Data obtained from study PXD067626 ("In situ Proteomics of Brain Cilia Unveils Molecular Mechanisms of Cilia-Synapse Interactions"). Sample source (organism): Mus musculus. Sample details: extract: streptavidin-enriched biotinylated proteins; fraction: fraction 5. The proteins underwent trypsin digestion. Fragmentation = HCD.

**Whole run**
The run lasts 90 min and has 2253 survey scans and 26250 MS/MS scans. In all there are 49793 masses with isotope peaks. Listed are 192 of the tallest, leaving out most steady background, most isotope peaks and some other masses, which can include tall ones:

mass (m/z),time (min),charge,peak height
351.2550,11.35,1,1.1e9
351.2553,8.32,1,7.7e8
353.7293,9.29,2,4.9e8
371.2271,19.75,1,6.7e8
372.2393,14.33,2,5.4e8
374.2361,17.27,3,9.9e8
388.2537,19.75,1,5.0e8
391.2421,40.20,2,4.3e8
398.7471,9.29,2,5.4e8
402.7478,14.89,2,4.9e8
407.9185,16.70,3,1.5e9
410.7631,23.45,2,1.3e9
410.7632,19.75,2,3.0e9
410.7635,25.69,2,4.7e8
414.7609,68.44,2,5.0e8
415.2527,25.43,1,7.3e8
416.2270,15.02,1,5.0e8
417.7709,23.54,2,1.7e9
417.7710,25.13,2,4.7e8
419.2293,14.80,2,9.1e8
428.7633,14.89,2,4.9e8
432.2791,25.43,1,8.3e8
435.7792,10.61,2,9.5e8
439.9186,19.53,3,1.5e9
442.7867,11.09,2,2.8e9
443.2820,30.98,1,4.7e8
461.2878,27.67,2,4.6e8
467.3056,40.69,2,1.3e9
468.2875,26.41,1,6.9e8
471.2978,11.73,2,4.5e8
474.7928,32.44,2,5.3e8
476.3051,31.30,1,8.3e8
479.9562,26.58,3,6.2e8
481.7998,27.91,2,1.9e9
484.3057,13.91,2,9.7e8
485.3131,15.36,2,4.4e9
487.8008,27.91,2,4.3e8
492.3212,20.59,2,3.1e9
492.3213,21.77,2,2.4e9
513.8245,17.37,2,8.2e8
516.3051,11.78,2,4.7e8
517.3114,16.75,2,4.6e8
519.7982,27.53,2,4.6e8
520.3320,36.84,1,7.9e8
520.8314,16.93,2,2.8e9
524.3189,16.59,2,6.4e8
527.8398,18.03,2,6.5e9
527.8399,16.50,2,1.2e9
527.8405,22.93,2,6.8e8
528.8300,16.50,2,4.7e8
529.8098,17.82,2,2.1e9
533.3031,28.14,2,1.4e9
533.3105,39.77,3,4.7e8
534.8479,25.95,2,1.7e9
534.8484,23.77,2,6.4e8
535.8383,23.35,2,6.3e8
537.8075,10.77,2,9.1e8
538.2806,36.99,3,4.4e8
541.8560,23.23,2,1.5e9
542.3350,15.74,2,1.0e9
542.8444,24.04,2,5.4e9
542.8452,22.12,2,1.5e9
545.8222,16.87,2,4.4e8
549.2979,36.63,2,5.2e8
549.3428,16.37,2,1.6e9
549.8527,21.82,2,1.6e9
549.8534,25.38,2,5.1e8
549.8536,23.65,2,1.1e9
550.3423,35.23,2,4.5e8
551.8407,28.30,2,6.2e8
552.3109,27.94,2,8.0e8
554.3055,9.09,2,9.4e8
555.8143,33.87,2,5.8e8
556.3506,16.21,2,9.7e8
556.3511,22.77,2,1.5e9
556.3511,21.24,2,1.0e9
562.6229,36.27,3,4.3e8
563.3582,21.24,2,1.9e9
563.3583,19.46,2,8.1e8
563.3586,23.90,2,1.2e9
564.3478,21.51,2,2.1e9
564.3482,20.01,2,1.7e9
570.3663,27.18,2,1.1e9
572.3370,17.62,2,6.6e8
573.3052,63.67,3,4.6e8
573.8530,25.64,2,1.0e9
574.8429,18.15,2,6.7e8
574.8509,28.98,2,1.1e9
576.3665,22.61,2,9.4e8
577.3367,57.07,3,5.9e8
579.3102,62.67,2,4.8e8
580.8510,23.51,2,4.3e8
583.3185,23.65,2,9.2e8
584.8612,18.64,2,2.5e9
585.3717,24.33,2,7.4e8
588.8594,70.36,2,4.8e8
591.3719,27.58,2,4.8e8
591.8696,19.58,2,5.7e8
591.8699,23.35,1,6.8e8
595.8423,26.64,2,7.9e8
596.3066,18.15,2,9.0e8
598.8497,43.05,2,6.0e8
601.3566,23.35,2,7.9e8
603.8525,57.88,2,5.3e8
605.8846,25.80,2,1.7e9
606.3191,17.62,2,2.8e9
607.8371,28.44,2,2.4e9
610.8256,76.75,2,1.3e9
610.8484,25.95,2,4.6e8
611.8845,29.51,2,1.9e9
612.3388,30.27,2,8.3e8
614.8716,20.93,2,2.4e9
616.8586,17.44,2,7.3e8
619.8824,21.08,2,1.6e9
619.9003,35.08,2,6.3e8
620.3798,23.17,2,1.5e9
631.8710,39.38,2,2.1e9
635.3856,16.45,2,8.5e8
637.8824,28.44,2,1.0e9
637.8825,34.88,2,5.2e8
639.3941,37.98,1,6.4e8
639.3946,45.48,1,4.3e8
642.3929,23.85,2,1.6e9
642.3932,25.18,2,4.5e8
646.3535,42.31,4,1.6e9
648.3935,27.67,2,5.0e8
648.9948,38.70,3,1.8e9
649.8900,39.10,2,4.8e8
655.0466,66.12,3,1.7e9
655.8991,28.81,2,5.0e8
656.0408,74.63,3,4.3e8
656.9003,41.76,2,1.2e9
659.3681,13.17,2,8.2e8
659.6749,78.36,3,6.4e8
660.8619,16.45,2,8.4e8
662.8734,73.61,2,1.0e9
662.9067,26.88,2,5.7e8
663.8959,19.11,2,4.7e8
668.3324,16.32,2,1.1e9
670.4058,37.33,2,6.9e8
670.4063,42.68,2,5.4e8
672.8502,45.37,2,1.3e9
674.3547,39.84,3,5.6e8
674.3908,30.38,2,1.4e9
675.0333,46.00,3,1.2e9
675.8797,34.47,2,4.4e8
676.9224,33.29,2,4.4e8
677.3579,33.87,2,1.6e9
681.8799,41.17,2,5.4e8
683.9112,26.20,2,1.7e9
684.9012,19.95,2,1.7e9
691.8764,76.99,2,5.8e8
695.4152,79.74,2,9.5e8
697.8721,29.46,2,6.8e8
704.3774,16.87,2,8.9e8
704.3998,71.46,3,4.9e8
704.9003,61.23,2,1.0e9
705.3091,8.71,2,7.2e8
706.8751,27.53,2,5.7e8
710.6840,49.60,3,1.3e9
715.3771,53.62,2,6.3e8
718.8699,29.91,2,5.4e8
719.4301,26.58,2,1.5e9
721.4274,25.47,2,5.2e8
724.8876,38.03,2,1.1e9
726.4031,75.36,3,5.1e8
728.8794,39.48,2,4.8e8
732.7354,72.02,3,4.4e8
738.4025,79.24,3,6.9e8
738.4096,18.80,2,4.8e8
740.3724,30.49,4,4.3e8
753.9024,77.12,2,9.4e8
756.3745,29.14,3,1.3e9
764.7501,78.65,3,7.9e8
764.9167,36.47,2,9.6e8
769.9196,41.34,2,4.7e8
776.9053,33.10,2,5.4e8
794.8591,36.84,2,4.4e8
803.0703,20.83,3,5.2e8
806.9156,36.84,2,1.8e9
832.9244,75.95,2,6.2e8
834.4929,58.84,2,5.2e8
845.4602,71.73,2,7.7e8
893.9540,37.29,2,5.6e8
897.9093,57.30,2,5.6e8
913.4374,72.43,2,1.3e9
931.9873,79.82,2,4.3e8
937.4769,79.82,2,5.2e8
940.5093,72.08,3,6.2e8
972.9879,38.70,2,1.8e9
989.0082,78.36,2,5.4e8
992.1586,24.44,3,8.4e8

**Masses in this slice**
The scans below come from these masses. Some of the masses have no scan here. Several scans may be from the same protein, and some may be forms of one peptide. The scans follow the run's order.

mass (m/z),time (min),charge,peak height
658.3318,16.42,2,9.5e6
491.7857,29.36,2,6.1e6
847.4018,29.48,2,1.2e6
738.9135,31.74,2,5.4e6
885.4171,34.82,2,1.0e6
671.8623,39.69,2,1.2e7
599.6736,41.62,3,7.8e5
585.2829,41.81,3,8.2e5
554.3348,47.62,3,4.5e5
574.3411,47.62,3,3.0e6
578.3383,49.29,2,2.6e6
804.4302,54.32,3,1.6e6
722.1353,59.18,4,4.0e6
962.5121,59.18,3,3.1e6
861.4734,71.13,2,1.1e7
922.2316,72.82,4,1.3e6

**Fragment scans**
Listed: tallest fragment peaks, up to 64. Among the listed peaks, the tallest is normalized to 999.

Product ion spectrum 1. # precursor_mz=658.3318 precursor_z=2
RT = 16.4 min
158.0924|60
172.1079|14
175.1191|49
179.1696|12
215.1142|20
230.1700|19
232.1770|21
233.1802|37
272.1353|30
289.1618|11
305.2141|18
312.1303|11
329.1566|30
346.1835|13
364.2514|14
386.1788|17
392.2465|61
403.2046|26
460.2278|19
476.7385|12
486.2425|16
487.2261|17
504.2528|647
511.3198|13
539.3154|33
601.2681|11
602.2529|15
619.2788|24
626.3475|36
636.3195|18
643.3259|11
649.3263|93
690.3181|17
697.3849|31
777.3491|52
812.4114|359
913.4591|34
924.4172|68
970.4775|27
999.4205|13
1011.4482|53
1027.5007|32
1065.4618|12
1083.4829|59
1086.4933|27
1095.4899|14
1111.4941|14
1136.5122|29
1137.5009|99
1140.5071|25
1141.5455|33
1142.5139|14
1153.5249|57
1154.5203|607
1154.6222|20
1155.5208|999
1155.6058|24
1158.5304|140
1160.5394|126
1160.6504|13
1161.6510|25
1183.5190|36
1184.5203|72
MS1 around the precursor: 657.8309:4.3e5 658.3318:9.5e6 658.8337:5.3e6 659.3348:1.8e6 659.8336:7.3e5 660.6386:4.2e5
Interpreted peaks: 175.1191 = y1 +R | 289.1618 = y3 +GG | 346.1835 = y4 +G | 403.2046 = y5 +G | 504.2528 = y6 +T | 619.2788 = y7 +D | 690.3181 = y8 +A | 777.3491 = y9 +S | 924.4172 = y10 +F | 392.2465 = b1 +(tmtpro)-S | 539.3154 = b2 +F | 626.3475 = b3 +S | 697.3849 = b4 +A | 812.4114 = b5 +D | 913.4591 = b6 +T | 970.4775 = b7 +G | 1027.5007 = b8 +G | 1141.5455 = b10 +GG | 158.0924 = y1-NH3 | 215.1142 = y2-NH3 | 272.1353 = y3-NH3 | 329.1566 = y4-NH3 | 386.1788 = y5-NH3 | 486.2425 = y6-H2O | 487.2261 = y6-NH3 | 601.2681 = y7-H2O | 602.2529 = y7-NH3 | 364.2514 = a1 | 511.3198 = a2 | 649.3263 = prec-H2O++ | 305.2141 = cleaved tag
Best candidate: (tmtpro)-SFSADTGGGGR [0.99]

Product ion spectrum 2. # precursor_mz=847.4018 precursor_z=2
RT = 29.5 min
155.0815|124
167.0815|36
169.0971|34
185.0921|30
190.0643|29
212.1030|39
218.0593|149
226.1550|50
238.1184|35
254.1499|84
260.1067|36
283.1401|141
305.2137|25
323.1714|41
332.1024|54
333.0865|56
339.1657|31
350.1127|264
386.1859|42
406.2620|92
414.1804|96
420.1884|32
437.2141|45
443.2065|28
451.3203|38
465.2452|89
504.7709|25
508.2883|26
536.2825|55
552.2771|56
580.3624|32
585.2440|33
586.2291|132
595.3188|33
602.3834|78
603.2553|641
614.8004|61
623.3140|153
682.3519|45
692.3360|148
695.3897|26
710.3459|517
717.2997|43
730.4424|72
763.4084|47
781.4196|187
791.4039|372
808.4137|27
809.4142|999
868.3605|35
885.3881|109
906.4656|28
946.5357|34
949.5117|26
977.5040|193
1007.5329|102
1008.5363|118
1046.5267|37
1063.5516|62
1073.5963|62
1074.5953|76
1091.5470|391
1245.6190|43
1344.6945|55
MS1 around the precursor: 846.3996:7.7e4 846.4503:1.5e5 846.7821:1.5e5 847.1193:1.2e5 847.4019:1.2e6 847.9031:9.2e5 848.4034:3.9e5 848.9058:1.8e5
Interpreted peaks: 350.1127 = y3 +C(cam)GN | 603.2553 = y6 +PGV | 717.2997 = y7 +N | 885.3881 = y9 +PA | 465.2452 = b1 +(tmtpro)-C(cam) | 552.2771 = b2 +S | 623.3140 = b3 +A | 710.3459 = b4 +S | 809.4142 = b5 +V | 906.4656 = b6 +P | 977.5040 = b7 +A | 1091.5470 = b8 +N | 1245.6190 = b10 +PG | 1344.6945 = b11 +V | 332.1024 = y3-H2O | 333.0865 = y3-NH3 | 586.2291 = y6-NH3 | 868.3605 = y9-NH3 | 692.3360 = b4-H2O | 791.4039 = b5-H2O | 595.3188 = a3 | 682.3519 = a4 | 781.4196 = a5 | 949.5117 = a7 | 1063.5516 = a8 | 155.0815 = internal-PG | 169.0971 = internal-PA | 190.0643 = internal-C(cam)G-CO | 212.1030 = internal-NP | 218.0593 = internal-C(cam)G | 254.1499 = internal-PGV | 260.1067 = internal-VC(cam) | 283.1401 = internal-PAN | 414.1804 = internal-PGVC(cam) | 437.2141 = internal-PANPG | 536.2825 = internal-PANPGV | 305.2137 = cleaved tag
Best candidate: (tmtpro)-C(cam)SASVPANPGVC(cam)GN [0.99]

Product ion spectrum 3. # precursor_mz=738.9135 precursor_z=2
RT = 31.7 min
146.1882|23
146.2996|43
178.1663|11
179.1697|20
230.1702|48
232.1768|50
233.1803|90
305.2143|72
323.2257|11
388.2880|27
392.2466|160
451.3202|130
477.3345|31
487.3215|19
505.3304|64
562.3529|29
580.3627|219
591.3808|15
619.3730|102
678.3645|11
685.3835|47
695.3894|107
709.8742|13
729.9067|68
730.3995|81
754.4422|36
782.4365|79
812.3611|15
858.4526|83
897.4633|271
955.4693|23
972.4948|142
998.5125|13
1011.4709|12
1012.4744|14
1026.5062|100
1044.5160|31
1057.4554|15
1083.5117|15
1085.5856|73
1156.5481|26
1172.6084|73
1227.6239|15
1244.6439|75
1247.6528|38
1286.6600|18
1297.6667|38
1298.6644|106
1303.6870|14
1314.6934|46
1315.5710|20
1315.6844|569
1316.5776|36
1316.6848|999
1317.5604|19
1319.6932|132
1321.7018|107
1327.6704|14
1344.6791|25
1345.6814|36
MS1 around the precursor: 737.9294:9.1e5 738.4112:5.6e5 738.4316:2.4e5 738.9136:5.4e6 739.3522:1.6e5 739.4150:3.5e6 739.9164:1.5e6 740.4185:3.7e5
Interpreted peaks: 451.3202 = y1 +K(tmtpro) | 580.3627 = y2 +E | 695.3894 = y3 +D | 858.4526 = y4 +Y | 972.4948 = y5 +N | 1085.5856 = y6 +I | 392.2466 = b1 +(tmtpro)-S | 505.3304 = b2 +I | 619.3730 = b3 +N | 782.4365 = b4 +Y | 897.4633 = b5 +D | 1026.5062 = b6 +E | 562.3529 = y2-H2O | 678.3645 = y3-NH3 | 955.4693 = y5-NH3 | 487.3215 = b2-H2O | 477.3345 = a2 | 591.3808 = a3 | 754.4422 = a4 | 998.5125 = a6 | 729.9067 = prec-H2O++ | 730.3995 = prec-NH3++ | 305.2143 = cleaved tag
Best candidate: (tmtpro)-SINYDEK(tmtpro) [0.99]

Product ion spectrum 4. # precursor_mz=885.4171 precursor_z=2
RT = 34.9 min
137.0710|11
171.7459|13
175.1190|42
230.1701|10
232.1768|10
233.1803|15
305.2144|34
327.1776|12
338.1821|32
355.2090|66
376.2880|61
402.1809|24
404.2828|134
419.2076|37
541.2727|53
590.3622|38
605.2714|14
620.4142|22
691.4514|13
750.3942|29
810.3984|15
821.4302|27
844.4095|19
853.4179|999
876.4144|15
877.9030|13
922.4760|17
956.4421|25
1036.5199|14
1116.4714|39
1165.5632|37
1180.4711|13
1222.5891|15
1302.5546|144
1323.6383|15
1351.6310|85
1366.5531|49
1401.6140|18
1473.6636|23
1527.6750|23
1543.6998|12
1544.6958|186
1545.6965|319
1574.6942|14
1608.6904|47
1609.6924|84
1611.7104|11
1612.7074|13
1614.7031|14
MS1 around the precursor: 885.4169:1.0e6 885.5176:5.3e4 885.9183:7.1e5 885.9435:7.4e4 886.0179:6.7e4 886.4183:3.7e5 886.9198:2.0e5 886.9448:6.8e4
Interpreted peaks: 175.1190 = y1 +R | 419.2076 = y3 +PM(ox) | 605.2714 = y5 +GE | 1180.4711 = y10 | 1366.5531 = y11 +W | 404.2828 = b1 +(tmtpro)-V | 590.3622 = b2 +W | 750.3942 = b3 +C(cam) | 821.4302 = b4 +A | 922.4760 = b5 +T | 1036.5199 = b6 +N | 1165.5632 = b7 +E | 1222.5891 = b8 +G | 1351.6310 = b9 +E | 355.2090 = y3-CH4SO | 402.1809 = y3-NH3 | 541.2727 = y5-CH4SO | 956.4421 = y9-CH4SO | 1116.4714 = y10-CH4SO | 1302.5546 = y11-CH4SO | 376.2880 = a1 | 1323.6383 = a9 | 853.4179 = prec-CH4SO++ | 876.4144 = prec-H2O++ | 305.2144 = cleaved tag
Best candidate: (tmtpro)-VWC(cam)ATNEGEPM(ox)R [0.99]

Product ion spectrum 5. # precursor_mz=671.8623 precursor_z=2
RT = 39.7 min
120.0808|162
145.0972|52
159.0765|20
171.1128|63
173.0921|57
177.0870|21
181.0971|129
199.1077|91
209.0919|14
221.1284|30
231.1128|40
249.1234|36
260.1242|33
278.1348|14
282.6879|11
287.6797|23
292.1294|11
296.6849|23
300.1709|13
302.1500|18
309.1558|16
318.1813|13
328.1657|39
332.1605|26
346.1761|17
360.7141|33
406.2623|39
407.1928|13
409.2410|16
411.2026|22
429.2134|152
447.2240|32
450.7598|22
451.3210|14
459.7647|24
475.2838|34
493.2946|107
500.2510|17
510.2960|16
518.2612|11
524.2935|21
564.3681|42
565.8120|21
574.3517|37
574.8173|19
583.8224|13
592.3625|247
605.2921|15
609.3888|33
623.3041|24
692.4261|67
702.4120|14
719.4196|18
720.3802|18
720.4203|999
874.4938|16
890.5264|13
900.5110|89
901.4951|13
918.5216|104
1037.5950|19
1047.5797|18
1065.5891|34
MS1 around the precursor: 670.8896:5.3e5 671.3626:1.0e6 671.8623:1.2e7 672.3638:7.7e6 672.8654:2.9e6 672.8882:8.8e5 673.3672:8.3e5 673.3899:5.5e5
Interpreted peaks: 177.0870 = y2 +AS | 278.1348 = y3 +T | 623.3041 = y6 +PTF | 406.2623 = b1 +(tmtpro)-T | 493.2946 = b2 +S | 592.3625 = b3 +V | 720.4203 = b4 +Q | 918.5216 = b6 +PT | 1065.5891 = b7 +F | 159.0765 = y2-H2O | 260.1242 = y3-H2O | 407.1928 = y4-H2O | 605.2921 = y6-H2O | 475.2838 = b2-H2O | 574.3517 = b3-H2O | 702.4120 = b4-H2O | 900.5110 = b6-H2O | 901.4951 = b6-NH3 | 1047.5797 = b7-H2O | 564.3681 = a3 | 692.4261 = a4 | 890.5264 = a6 | 1037.5950 = a7 | 145.0972 = internal-TA-CO | 171.1128 = internal-PT-CO | 173.0921 = internal-TA | 181.0971 = internal-PT-H2O | 199.1077 = internal-PT | 221.1284 = internal-TF-CO | 231.1128 = internal-TF-H2O | 249.1234 = internal-TF | 328.1657 = internal-PTF-H2O | 346.1761 = internal-PTF | 447.2240 = internal-PTFT | 518.2612 = internal-PTFTA | 120.0808 = immonium F
Best candidate: (tmtpro)-TSVQPTFTAS [0.99]

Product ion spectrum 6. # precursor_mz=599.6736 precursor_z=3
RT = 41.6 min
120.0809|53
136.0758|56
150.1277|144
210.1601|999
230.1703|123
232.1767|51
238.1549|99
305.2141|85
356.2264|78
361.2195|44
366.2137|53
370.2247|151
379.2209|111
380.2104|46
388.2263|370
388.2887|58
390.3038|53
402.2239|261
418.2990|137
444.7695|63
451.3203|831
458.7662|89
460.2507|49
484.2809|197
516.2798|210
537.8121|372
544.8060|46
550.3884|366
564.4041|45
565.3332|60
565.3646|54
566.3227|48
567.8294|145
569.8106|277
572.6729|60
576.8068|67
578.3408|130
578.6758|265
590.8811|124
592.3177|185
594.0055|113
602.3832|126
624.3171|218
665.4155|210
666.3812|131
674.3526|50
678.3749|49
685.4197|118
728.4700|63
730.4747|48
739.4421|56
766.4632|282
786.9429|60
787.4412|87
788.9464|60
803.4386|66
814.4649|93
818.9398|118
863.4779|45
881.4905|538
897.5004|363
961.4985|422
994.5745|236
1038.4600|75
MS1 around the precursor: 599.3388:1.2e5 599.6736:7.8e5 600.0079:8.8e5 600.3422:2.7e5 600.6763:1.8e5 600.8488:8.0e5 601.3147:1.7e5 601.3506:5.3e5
Interpreted peaks: 451.3203 = y1 +K(tmtpro) | 550.3884 = y2 +V | 665.4155 = y3 +D | 766.4632 = y4 +T | 881.4905 = y5 +D | 994.5745 = y6 +L | 566.3227 = y7++ +H | 418.2990 = b1 +(tmtpro)-L | 565.3332 = b2 +M(ox) | 666.3812 = b3 +T | 803.4386 = b4 +H | 402.2239 = b4++ | 458.7662 = b5++ +L | 516.2798 = b6++ +D | 624.3171 = b8++ +TD | 863.4779 = y5-H2O | 602.3832 = b3-CH4SO | 739.4421 = b4-CH4SO | 390.3038 = a1 | 578.3408 = prec-CH4SO+++ | 305.2141 = cleaved tag | 578.6758 = prec-CH4SO+++ isotope
Best candidate: (tmtpro)-LM(ox)THLDTDVK(tmtpro) [0.99]

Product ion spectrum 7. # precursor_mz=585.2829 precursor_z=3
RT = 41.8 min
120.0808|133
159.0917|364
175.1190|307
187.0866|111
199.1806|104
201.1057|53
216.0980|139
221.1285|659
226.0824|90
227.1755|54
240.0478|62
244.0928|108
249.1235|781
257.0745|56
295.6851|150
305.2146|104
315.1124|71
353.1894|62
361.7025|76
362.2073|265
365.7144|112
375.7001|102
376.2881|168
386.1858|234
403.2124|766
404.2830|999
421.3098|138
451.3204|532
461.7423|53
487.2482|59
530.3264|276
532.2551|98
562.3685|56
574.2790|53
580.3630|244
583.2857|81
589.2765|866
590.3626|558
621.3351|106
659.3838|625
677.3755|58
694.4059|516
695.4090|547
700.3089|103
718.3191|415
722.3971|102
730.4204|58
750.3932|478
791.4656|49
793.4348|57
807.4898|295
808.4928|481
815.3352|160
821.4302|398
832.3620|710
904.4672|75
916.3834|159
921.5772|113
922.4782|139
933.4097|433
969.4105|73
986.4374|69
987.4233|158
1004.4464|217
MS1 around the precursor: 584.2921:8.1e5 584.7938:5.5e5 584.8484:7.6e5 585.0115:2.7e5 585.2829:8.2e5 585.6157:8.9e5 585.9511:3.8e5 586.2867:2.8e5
Compared with scan 4, the neutral mass is about 15.99 Da lighter. Recurring here: that scan's b1, b2, b3, b4, b5 and y1. Shifted by that mass: scan 4's y3 to 403.2124, y5 to 589.2765.
Interpreted peaks: 175.1190 = y1 +R | 403.2124 = y3 +PM | 532.2551 = y4 +E | 589.2765 = y5 +G | 718.3191 = y6 +E | 832.3620 = y7 +N | 933.4097 = y8 +T | 1004.4464 = y9 +A | 404.2830 = b1 +(tmtpro)-V | 590.3626 = b2 +W | 750.3932 = b3 +C(cam) | 821.4302 = b4 +A | 922.4782 = b5 +T | 386.1858 = y3-NH3 | 700.3089 = y6-H2O | 815.3352 = y7-NH3 | 916.3834 = y8-NH3 | 986.4374 = y9-H2O | 987.4233 = y9-NH3 | 904.4672 = b5-H2O | 376.2881 = a1 | 562.3685 = a2 | 722.3971 = a3 | 793.4348 = a4 | 216.0980 = internal-TN | 226.0824 = internal-NE-H2O | 244.0928 = internal-NE | 159.0917 = immonium W | 305.2146 = cleaved tag
Best candidate: (tmtpro)-VWC(cam)ATNEGEPMR [0.99]

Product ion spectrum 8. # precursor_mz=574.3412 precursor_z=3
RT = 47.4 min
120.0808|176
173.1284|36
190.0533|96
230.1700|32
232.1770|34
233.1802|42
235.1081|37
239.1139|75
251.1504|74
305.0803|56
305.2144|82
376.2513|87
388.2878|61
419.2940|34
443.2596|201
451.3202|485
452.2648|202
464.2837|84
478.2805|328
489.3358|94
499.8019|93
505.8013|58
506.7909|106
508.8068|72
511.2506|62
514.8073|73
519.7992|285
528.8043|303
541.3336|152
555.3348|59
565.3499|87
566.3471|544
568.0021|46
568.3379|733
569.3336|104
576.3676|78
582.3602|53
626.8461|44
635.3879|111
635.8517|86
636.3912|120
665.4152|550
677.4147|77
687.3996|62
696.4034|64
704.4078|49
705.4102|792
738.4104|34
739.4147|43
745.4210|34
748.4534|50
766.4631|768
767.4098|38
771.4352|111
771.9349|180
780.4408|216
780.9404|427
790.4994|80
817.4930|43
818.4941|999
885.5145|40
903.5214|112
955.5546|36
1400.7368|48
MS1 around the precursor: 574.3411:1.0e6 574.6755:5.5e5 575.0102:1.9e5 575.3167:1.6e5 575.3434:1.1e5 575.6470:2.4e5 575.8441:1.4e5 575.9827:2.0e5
Interpreted peaks: 451.3202 = y1 +K(tmtpro) | 566.3471 = y2 +D | 665.4152 = y3 +V | 766.4631 = y4 +T | 903.5214 = y5 +H | 452.2648 = y5++ | 508.8068 = y6++ +L | 376.2513 = b1 +(tmtpro)-A | 489.3358 = b2 +L | 576.3676 = b3 +S | 705.4102 = b4 +E | 818.4941 = b5 +L | 955.5546 = b6 +H | 478.2805 = b6++ | 528.8043 = b7++ +T | 635.8517 = b9++ +VD | 748.4534 = y4-H2O | 885.5145 = y5-H2O | 443.2596 = y5-H2O++ | 499.8019 = y6-H2O++ | 687.3996 = b4-H2O | 519.7992 = b7-H2O++ | 569.3336 = b8-H2O++ | 626.8461 = b9-H2O++ | 677.4147 = a4 | 790.4994 = a5 | 568.3379 = prec-H2O+++ | 239.1139 = internal-HT | 251.1504 = internal-LH | 305.2144 = cleaved tag
Best candidate: (tmtpro)-ALSELHTVDK(tmtpro) [0.99]

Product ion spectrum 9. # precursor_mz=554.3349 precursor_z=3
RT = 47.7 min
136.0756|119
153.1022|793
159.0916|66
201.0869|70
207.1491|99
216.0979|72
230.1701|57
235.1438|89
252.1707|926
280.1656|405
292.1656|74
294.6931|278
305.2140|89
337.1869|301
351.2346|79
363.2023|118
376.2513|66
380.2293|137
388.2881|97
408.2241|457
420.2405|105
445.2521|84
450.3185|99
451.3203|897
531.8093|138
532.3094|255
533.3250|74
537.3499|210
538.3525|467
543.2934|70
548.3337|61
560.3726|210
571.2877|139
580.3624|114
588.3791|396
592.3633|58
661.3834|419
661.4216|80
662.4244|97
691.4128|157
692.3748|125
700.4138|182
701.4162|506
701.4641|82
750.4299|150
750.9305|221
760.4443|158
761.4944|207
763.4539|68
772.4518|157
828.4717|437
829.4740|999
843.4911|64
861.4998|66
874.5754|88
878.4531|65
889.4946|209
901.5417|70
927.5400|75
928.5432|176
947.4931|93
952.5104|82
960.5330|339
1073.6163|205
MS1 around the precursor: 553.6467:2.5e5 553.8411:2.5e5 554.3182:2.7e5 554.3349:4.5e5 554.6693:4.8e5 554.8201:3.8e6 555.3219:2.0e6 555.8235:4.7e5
Interpreted peaks: 451.3203 = y1 +K(tmtpro) | 588.3791 = y2 +H | 294.6931 = y2++ | 701.4641 = y3 +L | 351.2346 = y3++ | 901.5417 = y5 +EA | 420.2405 = b1 +(tmtpro)-D | 533.3250 = b2 +L | 661.3834 = b3 +Q | 889.4946 = b5 +VE | 960.5330 = b6 +A | 1073.6163 = b7 +L | 861.4998 = a5 | 548.3337 = prec-H2O+++ | 305.2140 = cleaved tag
Best candidate: (tmtpro)-DLQVEALHK(tmtpro) [0.99]

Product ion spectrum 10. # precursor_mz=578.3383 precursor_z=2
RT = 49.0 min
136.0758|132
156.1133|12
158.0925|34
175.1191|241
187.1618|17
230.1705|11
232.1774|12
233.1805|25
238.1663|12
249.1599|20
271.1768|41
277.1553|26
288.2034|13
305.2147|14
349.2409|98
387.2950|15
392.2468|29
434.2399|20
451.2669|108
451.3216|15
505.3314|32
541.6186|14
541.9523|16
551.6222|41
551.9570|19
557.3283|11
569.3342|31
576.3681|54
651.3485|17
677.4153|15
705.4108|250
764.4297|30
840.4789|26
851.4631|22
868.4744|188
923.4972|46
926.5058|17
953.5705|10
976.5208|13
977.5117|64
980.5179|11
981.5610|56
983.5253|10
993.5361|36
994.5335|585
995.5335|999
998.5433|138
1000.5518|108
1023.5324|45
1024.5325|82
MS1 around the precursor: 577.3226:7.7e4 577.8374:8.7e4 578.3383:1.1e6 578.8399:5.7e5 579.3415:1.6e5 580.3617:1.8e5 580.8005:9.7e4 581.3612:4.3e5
Interpreted peaks: 175.1191 = y1 +R | 288.2034 = y2 +I | 451.2669 = y3 +Y | 651.3485 = y5 +AE | 764.4297 = y6 +L | 392.2468 = b1 +(tmtpro)-S | 505.3314 = b2 +L | 576.3681 = b3 +A | 705.4108 = b4 +E | 868.4744 = b5 +Y | 981.5610 = b6 +I | 158.0925 = y1-NH3 | 271.1768 = y2-NH3 | 434.2399 = y3-NH3 | 677.4153 = a4 | 840.4789 = a5 | 569.3342 = prec-H2O++ | 136.0758 = immonium Y | 305.2147 = cleaved tag
Best candidate: (tmtpro)-SLAEYIR [0.99]

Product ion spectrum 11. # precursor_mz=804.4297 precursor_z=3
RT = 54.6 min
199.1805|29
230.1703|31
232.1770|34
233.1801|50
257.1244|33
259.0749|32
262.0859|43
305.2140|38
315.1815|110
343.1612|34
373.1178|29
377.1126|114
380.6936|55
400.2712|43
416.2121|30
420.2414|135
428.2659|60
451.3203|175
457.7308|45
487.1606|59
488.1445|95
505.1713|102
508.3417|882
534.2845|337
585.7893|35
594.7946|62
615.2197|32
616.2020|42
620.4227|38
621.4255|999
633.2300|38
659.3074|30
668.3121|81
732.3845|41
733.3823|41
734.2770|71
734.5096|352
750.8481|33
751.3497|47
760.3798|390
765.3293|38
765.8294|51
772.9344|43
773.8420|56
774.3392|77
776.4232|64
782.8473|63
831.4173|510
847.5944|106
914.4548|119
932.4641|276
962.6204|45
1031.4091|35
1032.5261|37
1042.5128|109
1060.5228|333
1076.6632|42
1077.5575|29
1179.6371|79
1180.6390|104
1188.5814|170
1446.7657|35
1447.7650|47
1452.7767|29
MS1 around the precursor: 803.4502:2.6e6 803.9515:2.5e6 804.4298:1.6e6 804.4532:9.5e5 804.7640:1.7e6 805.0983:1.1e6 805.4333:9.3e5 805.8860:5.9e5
Interpreted peaks: 451.3203 = y1 +K(tmtpro) | 508.3417 = y2 +G | 621.4255 = y3 +I | 734.5096 = y4 +I | 847.5944 = y5 +L | 962.6204 = y6 +D | 1076.6632 = y7 +N | 420.2414 = b1 +(tmtpro)-D | 534.2845 = b2 +N | 760.3798 = b4 +PE | 831.4173 = b5 +A | 932.4641 = b6 +T | 1060.5228 = b7 +Q | 1188.5814 = b8 +Q | 914.4548 = b6-H2O | 1042.5128 = b7-H2O | 732.3845 = a4 | 1032.5261 = a7 | 257.1244 = internal-QQ | 262.0859 = internal-M(ox)N | 343.1612 = internal-NDL | 377.1126 = internal-M(ox)ND | 505.1713 = internal-QM(ox)ND | 305.2140 = cleaved tag
Best candidate: (tmtpro)-DNPEATQQM(ox)NDLIIGK(tmtpro) [0.99]

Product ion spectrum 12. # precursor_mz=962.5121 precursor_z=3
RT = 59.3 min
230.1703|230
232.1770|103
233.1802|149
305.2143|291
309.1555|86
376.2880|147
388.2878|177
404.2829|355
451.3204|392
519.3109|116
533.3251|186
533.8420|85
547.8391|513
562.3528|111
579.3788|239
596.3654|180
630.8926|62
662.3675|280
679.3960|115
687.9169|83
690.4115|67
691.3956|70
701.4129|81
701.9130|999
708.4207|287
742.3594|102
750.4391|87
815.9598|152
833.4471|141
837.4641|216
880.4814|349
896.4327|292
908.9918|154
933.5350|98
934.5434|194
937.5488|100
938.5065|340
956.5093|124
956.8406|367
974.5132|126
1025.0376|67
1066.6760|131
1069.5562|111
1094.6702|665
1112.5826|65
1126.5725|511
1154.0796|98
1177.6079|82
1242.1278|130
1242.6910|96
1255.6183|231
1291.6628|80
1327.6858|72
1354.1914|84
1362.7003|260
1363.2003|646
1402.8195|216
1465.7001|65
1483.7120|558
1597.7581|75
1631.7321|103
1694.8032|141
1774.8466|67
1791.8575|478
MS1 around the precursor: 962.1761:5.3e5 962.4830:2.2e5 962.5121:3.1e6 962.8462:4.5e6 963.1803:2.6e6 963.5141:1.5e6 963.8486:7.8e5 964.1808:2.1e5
Interpreted peaks: 451.3204 = y1 +K(tmtpro) | 579.3788 = y2 +Q | 708.4207 = y3 +E | 837.4641 = y4 +E | 938.5065 = y5 +T | 1069.5562 = y6 +M | 1126.5725 = y7 +G | 1255.6183 = y8 +E | 1483.7120 = y10 +PM | 742.3594 = y10++ | 1597.7581 = y11 +N | 1694.8032 = y12 +P | 1791.8575 = y13 +P | 896.4327 = y13++ | 1112.5826 = y14++ +K(tmtpro) | 404.2829 = b1 +(tmtpro)-V | 533.3251 = b2 +E | 662.3675 = b3 +E | 1094.6702 = b4 +K(tmtpro) | 547.8391 = b4++ | 596.3654 = b5++ +P | 1402.8195 = b7 +PN | 701.9130 = b7++ | 750.4391 = b8++ +P | 815.9598 = b9++ +M | 880.4814 = b10++ +E | 908.9918 = b11++ +G | 974.5132 = b12++ +M | 1025.0376 = b13++ +T | 1154.0796 = b15++ +EE | 562.3528 = y2-NH3 | 690.4115 = y3-H2O | 691.3956 = y3-NH3 | 1465.7001 = y10-H2O | 1774.8466 = y13-NH3 | 376.2880 = a1 | 1066.6760 = a4 | 956.5093 = prec-H2O+++ | 956.8406 = prec-NH3+++ | 309.1555 = internal-PPN | 305.2143 = cleaved tag
Best candidate: (tmtpro)-VEEK(tmtpro)PPNPMEGMTEEQK(tmtpro) [0.99]

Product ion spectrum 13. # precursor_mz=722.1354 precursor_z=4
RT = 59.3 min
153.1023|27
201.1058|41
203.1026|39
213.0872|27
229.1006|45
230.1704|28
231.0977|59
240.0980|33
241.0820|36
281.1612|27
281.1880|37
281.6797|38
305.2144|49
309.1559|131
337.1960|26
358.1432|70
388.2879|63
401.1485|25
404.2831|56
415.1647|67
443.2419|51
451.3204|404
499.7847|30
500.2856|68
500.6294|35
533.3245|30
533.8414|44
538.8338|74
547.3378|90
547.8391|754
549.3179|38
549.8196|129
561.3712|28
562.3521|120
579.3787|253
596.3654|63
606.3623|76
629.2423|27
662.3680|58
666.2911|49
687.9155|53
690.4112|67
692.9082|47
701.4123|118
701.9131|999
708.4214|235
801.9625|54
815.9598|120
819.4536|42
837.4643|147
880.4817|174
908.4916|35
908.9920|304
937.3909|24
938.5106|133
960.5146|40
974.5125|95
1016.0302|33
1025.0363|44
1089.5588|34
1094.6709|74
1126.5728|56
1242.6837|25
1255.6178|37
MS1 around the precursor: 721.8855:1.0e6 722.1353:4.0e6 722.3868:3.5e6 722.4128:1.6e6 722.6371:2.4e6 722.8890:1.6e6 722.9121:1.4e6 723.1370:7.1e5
The same neutral mass as scan 12, at another charge and at about the same time. Recurring here: scan 12's b13++, y1, y2, y3, y4, y5, y7 and y8.
Interpreted peaks: 451.3204 = y1 +K(tmtpro) | 579.3787 = y2 +Q | 708.4214 = y3 +E | 837.4643 = y4 +E | 938.5106 = y5 +T | 1126.5728 = y7 +GM | 1255.6178 = y8 +E | 404.2831 = b1 +(tmtpro)-V | 533.3245 = b2 +E | 662.3680 = b3 +E | 1094.6709 = b4 +K(tmtpro) | 547.8391 = b4++ | 596.3654 = b5++ +P | 701.9131 = b7++ +PN | 815.9598 = b9++ +PM | 880.4817 = b10++ +E | 908.9920 = b11++ +G | 974.5125 = b12++ +M | 1025.0363 = b13++ +T | 1089.5588 = b14++ +E | 561.3712 = y2-H2O | 562.3521 = y2-NH3 | 281.6797 = y2-NH3++ | 690.4112 = y3-H2O | 819.4536 = y4-H2O | 538.8338 = b4-H2O++ | 692.9082 = b7-H2O++ | 1016.0302 = b13-H2O++ | 201.1058 = internal-PM-CO | 203.1026 = internal-TE-CO | 213.0872 = internal-TE-H2O | 229.1006 = internal-PM | 231.0977 = internal-TE | 309.1559 = internal-PPN | 358.1432 = internal-PME | 415.1647 = internal-PMEG | 666.2911 = internal-PPNPME | 305.2144 = cleaved tag
Best candidate: (tmtpro)-VEEK(tmtpro)PPNPMEGMTEEQK(tmtpro) [0.99]

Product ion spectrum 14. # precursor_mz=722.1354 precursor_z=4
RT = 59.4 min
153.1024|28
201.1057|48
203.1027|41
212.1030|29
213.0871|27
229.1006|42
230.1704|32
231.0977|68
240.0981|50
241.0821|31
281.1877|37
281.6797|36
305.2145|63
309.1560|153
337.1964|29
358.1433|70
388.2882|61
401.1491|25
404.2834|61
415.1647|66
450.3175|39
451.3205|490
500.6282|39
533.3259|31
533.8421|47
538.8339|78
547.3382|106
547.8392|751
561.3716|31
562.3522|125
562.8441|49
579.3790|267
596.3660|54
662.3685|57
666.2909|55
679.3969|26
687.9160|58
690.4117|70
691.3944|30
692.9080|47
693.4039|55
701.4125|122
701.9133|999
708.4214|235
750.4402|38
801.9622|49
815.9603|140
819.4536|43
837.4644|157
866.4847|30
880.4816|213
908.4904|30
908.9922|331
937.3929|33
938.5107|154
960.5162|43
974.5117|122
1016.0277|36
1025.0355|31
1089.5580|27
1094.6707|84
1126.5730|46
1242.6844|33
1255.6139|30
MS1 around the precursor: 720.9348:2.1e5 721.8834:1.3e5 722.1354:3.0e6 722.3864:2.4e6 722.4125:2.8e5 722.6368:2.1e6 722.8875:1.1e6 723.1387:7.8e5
The same precursor as scan 13 and at about the same time. The peaks in common include that scan's b14++, y1, y2, y3, y4, y5, y7 and y8.
Interpreted peaks: 451.3205 = y1 +K(tmtpro) | 579.3790 = y2 +Q | 708.4214 = y3 +E | 837.4644 = y4 +E | 938.5107 = y5 +T | 1126.5730 = y7 +GM | 1255.6139 = y8 +E | 404.2834 = b1 +(tmtpro)-V | 533.3259 = b2 +E | 662.3685 = b3 +E | 1094.6707 = b4 +K(tmtpro) | 547.8392 = b4++ | 596.3660 = b5++ +P | 701.9133 = b7++ +PN | 750.4402 = b8++ +P | 815.9603 = b9++ +M | 880.4816 = b10++ +E | 908.9922 = b11++ +G | 974.5117 = b12++ +M | 1025.0355 = b13++ +T | 1089.5580 = b14++ +E | 561.3716 = y2-H2O | 562.3522 = y2-NH3 | 281.6797 = y2-NH3++ | 690.4117 = y3-H2O | 691.3944 = y3-NH3 | 819.4536 = y4-H2O | 538.8339 = b4-H2O++ | 692.9080 = b7-H2O++ | 693.4039 = b7-NH3++ | 1016.0277 = b13-H2O++ | 201.1057 = internal-PM-CO | 203.1027 = internal-TE-CO | 212.1030 = internal-PN | 213.0871 = internal-TE-H2O | 229.1006 = internal-PM | 231.0977 = internal-TE | 309.1560 = internal-PPN | 358.1433 = internal-PME | 415.1647 = internal-PMEG | 666.2909 = internal-PPNPME | 305.2145 = cleaved tag
Best candidate: (tmtpro)-VEEK(tmtpro)PPNPMEGMTEEQK(tmtpro) [0.99]

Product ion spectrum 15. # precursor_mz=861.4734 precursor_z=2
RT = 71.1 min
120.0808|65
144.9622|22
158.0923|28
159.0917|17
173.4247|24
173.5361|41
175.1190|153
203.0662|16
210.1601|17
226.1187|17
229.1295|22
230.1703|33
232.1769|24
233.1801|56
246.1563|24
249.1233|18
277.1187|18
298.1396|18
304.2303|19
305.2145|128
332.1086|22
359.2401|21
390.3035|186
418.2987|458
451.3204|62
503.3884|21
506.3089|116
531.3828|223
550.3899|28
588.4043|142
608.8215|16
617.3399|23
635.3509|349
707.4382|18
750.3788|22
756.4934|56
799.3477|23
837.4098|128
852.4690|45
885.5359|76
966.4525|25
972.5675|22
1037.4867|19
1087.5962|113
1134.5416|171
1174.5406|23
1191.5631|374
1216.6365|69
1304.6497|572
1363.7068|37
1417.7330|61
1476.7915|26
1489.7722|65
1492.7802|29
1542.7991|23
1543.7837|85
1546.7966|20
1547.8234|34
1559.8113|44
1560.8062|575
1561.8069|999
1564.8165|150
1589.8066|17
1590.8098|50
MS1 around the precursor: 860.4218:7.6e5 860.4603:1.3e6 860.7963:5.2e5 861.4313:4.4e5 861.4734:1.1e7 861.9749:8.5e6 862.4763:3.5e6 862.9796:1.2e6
Interpreted peaks: 175.1190 = y1 +R | 246.1563 = y2 +A | 359.2401 = y3 +L | 506.3089 = y4 +F | 635.3509 = y5 +E | 750.3788 = y6 +D | 837.4098 = y7 +S | 966.4525 = y8 +E | 1037.4867 = y9 +A | 1134.5416 = y10 +P | 1191.5631 = y11 +G | 1304.6497 = y12 +L | 418.2987 = b1 +(tmtpro)-I | 531.3828 = b2 +L | 588.4043 = b3 +G | 756.4934 = b5 +PA | 885.5359 = b6 +E | 972.5675 = b7 +S | 1087.5962 = b8 +D | 1216.6365 = b9 +E | 1363.7068 = b10 +F | 1476.7915 = b11 +L | 1547.8234 = b12 +A | 158.0923 = y1-NH3 | 229.1295 = y2-NH3 | 617.3399 = y5-H2O | 1174.5406 = y11-NH3 | 390.3035 = a1 | 503.3884 = a2 | 852.4690 = prec-H2O++ | 203.0662 = internal-SD | 226.1187 = internal-GPA | 249.1233 = internal-EF-CO | 277.1187 = internal-EF | 298.1396 = internal-PAE | 332.1086 = internal-ESD | 120.0808 = immonium F | 305.2145 = cleaved tag
Best candidate: (tmtpro)-ILGPAESDEFLAR [0.99]

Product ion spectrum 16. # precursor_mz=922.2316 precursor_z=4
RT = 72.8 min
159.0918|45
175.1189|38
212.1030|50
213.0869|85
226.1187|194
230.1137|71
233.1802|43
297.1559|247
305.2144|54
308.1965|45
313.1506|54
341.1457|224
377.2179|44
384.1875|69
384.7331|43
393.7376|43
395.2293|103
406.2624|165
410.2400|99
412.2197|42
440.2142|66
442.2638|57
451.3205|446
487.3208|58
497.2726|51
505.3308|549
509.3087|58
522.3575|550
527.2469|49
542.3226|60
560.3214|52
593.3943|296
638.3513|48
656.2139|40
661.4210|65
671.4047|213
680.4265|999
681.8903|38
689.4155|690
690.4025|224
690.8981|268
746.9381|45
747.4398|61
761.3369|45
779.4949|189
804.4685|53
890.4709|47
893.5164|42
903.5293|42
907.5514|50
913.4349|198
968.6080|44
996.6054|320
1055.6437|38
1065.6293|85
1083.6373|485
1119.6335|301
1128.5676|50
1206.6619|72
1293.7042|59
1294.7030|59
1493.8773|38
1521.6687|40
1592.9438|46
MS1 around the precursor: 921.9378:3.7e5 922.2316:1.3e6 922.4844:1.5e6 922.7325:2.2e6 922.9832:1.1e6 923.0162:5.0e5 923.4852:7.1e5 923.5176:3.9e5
Interpreted peaks: 451.3205 = y1 +K(tmtpro) | 522.3575 = y2 +A | 593.3943 = y3 +A | 680.4265 = y4 +S | 779.4949 = y5 +V | 907.5514 = y6 +Q | 1119.6335 = y8 +PD | 560.3214 = y8++ | 1206.6619 = y9 +S | 1293.7042 = y10 +S | 406.2624 = b1 +(tmtpro)-T | 505.3308 = b2 +V | 689.4155 = b4 +PS | 996.6054 = b7 +PPI | 1083.6373 = b8 +S | 638.3513 = y10-H2O++ | 487.3208 = b2-H2O | 671.4047 = b4-H2O | 1065.6293 = b8-H2O | 661.4210 = a4 | 968.6080 = a7 | 1055.6437 = a8 | 212.1030 = internal-SAA-H2O | 213.0869 = internal-PD | 226.1187 = internal-PQ | 230.1137 = internal-SAA | 297.1559 = internal-PQA | 308.1965 = internal-PPI | 313.1506 = internal-SPQ | 341.1457 = internal-PDQ | 384.1875 = internal-SPQA | 395.2293 = internal-SPPI | 410.2400 = internal-PQAL | 440.2142 = internal-PDQV | 509.3087 = internal-PQALV | 527.2469 = internal-PDQVS | 305.2144 = cleaved tag | 1294.7030 = y10 isotope
Best candidate: (tmtpro)-TVPSPPISPQALVEGENDEQSSPDQVSAAK(tmtpro) [0.90]

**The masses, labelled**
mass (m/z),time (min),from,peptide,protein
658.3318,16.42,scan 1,(tmtpro)-SFSADTGGGGR,Ubr4
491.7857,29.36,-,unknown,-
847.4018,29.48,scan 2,(tmtpro)-C(cam)SASVPANPGVC(cam)GN,Ubr4
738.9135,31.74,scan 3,(tmtpro)-SINYDEK(tmtpro),Ubr4
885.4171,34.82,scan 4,(tmtpro)-VWC(cam)ATNEGEPM(ox)R,Ubr4
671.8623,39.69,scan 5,(tmtpro)-TSVQPTFTAS,Ubr4
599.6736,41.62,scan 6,(tmtpro)-LM(ox)THLDTDVK(tmtpro),Ric8a
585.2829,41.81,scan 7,(tmtpro)-VWC(cam)ATNEGEPMR,Ubr4
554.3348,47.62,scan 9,(tmtpro)-DLQVEALHK(tmtpro),Ubr4
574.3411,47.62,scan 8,(tmtpro)-ALSELHTVDK(tmtpro),Ubr4
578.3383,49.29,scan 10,(tmtpro)-SLAEYIR,Ubr4
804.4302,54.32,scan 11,(tmtpro)-DNPEATQQM(ox)NDLIIGK(tmtpro),Ubr4
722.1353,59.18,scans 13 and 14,(tmtpro)-VEEK(tmtpro)PPNPMEGMTEEQK(tmtpro),Ric8a
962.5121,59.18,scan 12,(tmtpro)-VEEK(tmtpro)PPNPMEGMTEEQK(tmtpro),Ric8a
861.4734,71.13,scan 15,(tmtpro)-ILGPAESDEFLAR,Ubr4
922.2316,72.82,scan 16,(tmtpro)-TVPSPPISPQALVEGENDEQSSPDQVSAAK(tmtpro),Ubr4

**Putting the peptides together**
- Scans 1, 2, 3, 4, 5, 7, 8, 9, 10, 11, 15 and 16: 11 peptides of E3 ubiquitin-protein ligase UBR4 (Ubr4, A2AN08). These scans cover residues 205-234, 490-498, 1336-1348, 1839-1848, 3660-3673, 3686-3692, 3842-3851, 3932-3947, 4425-4436, 4970-4980 and 5119-5125 of its 5180 residues.
- Scans 6, 12, 13 and 14: 2 peptides of Chaperone Ric-8A (Ric8a, Q3TIR3). These scans cover residues 379-388 and 459-475 of its 530 residues.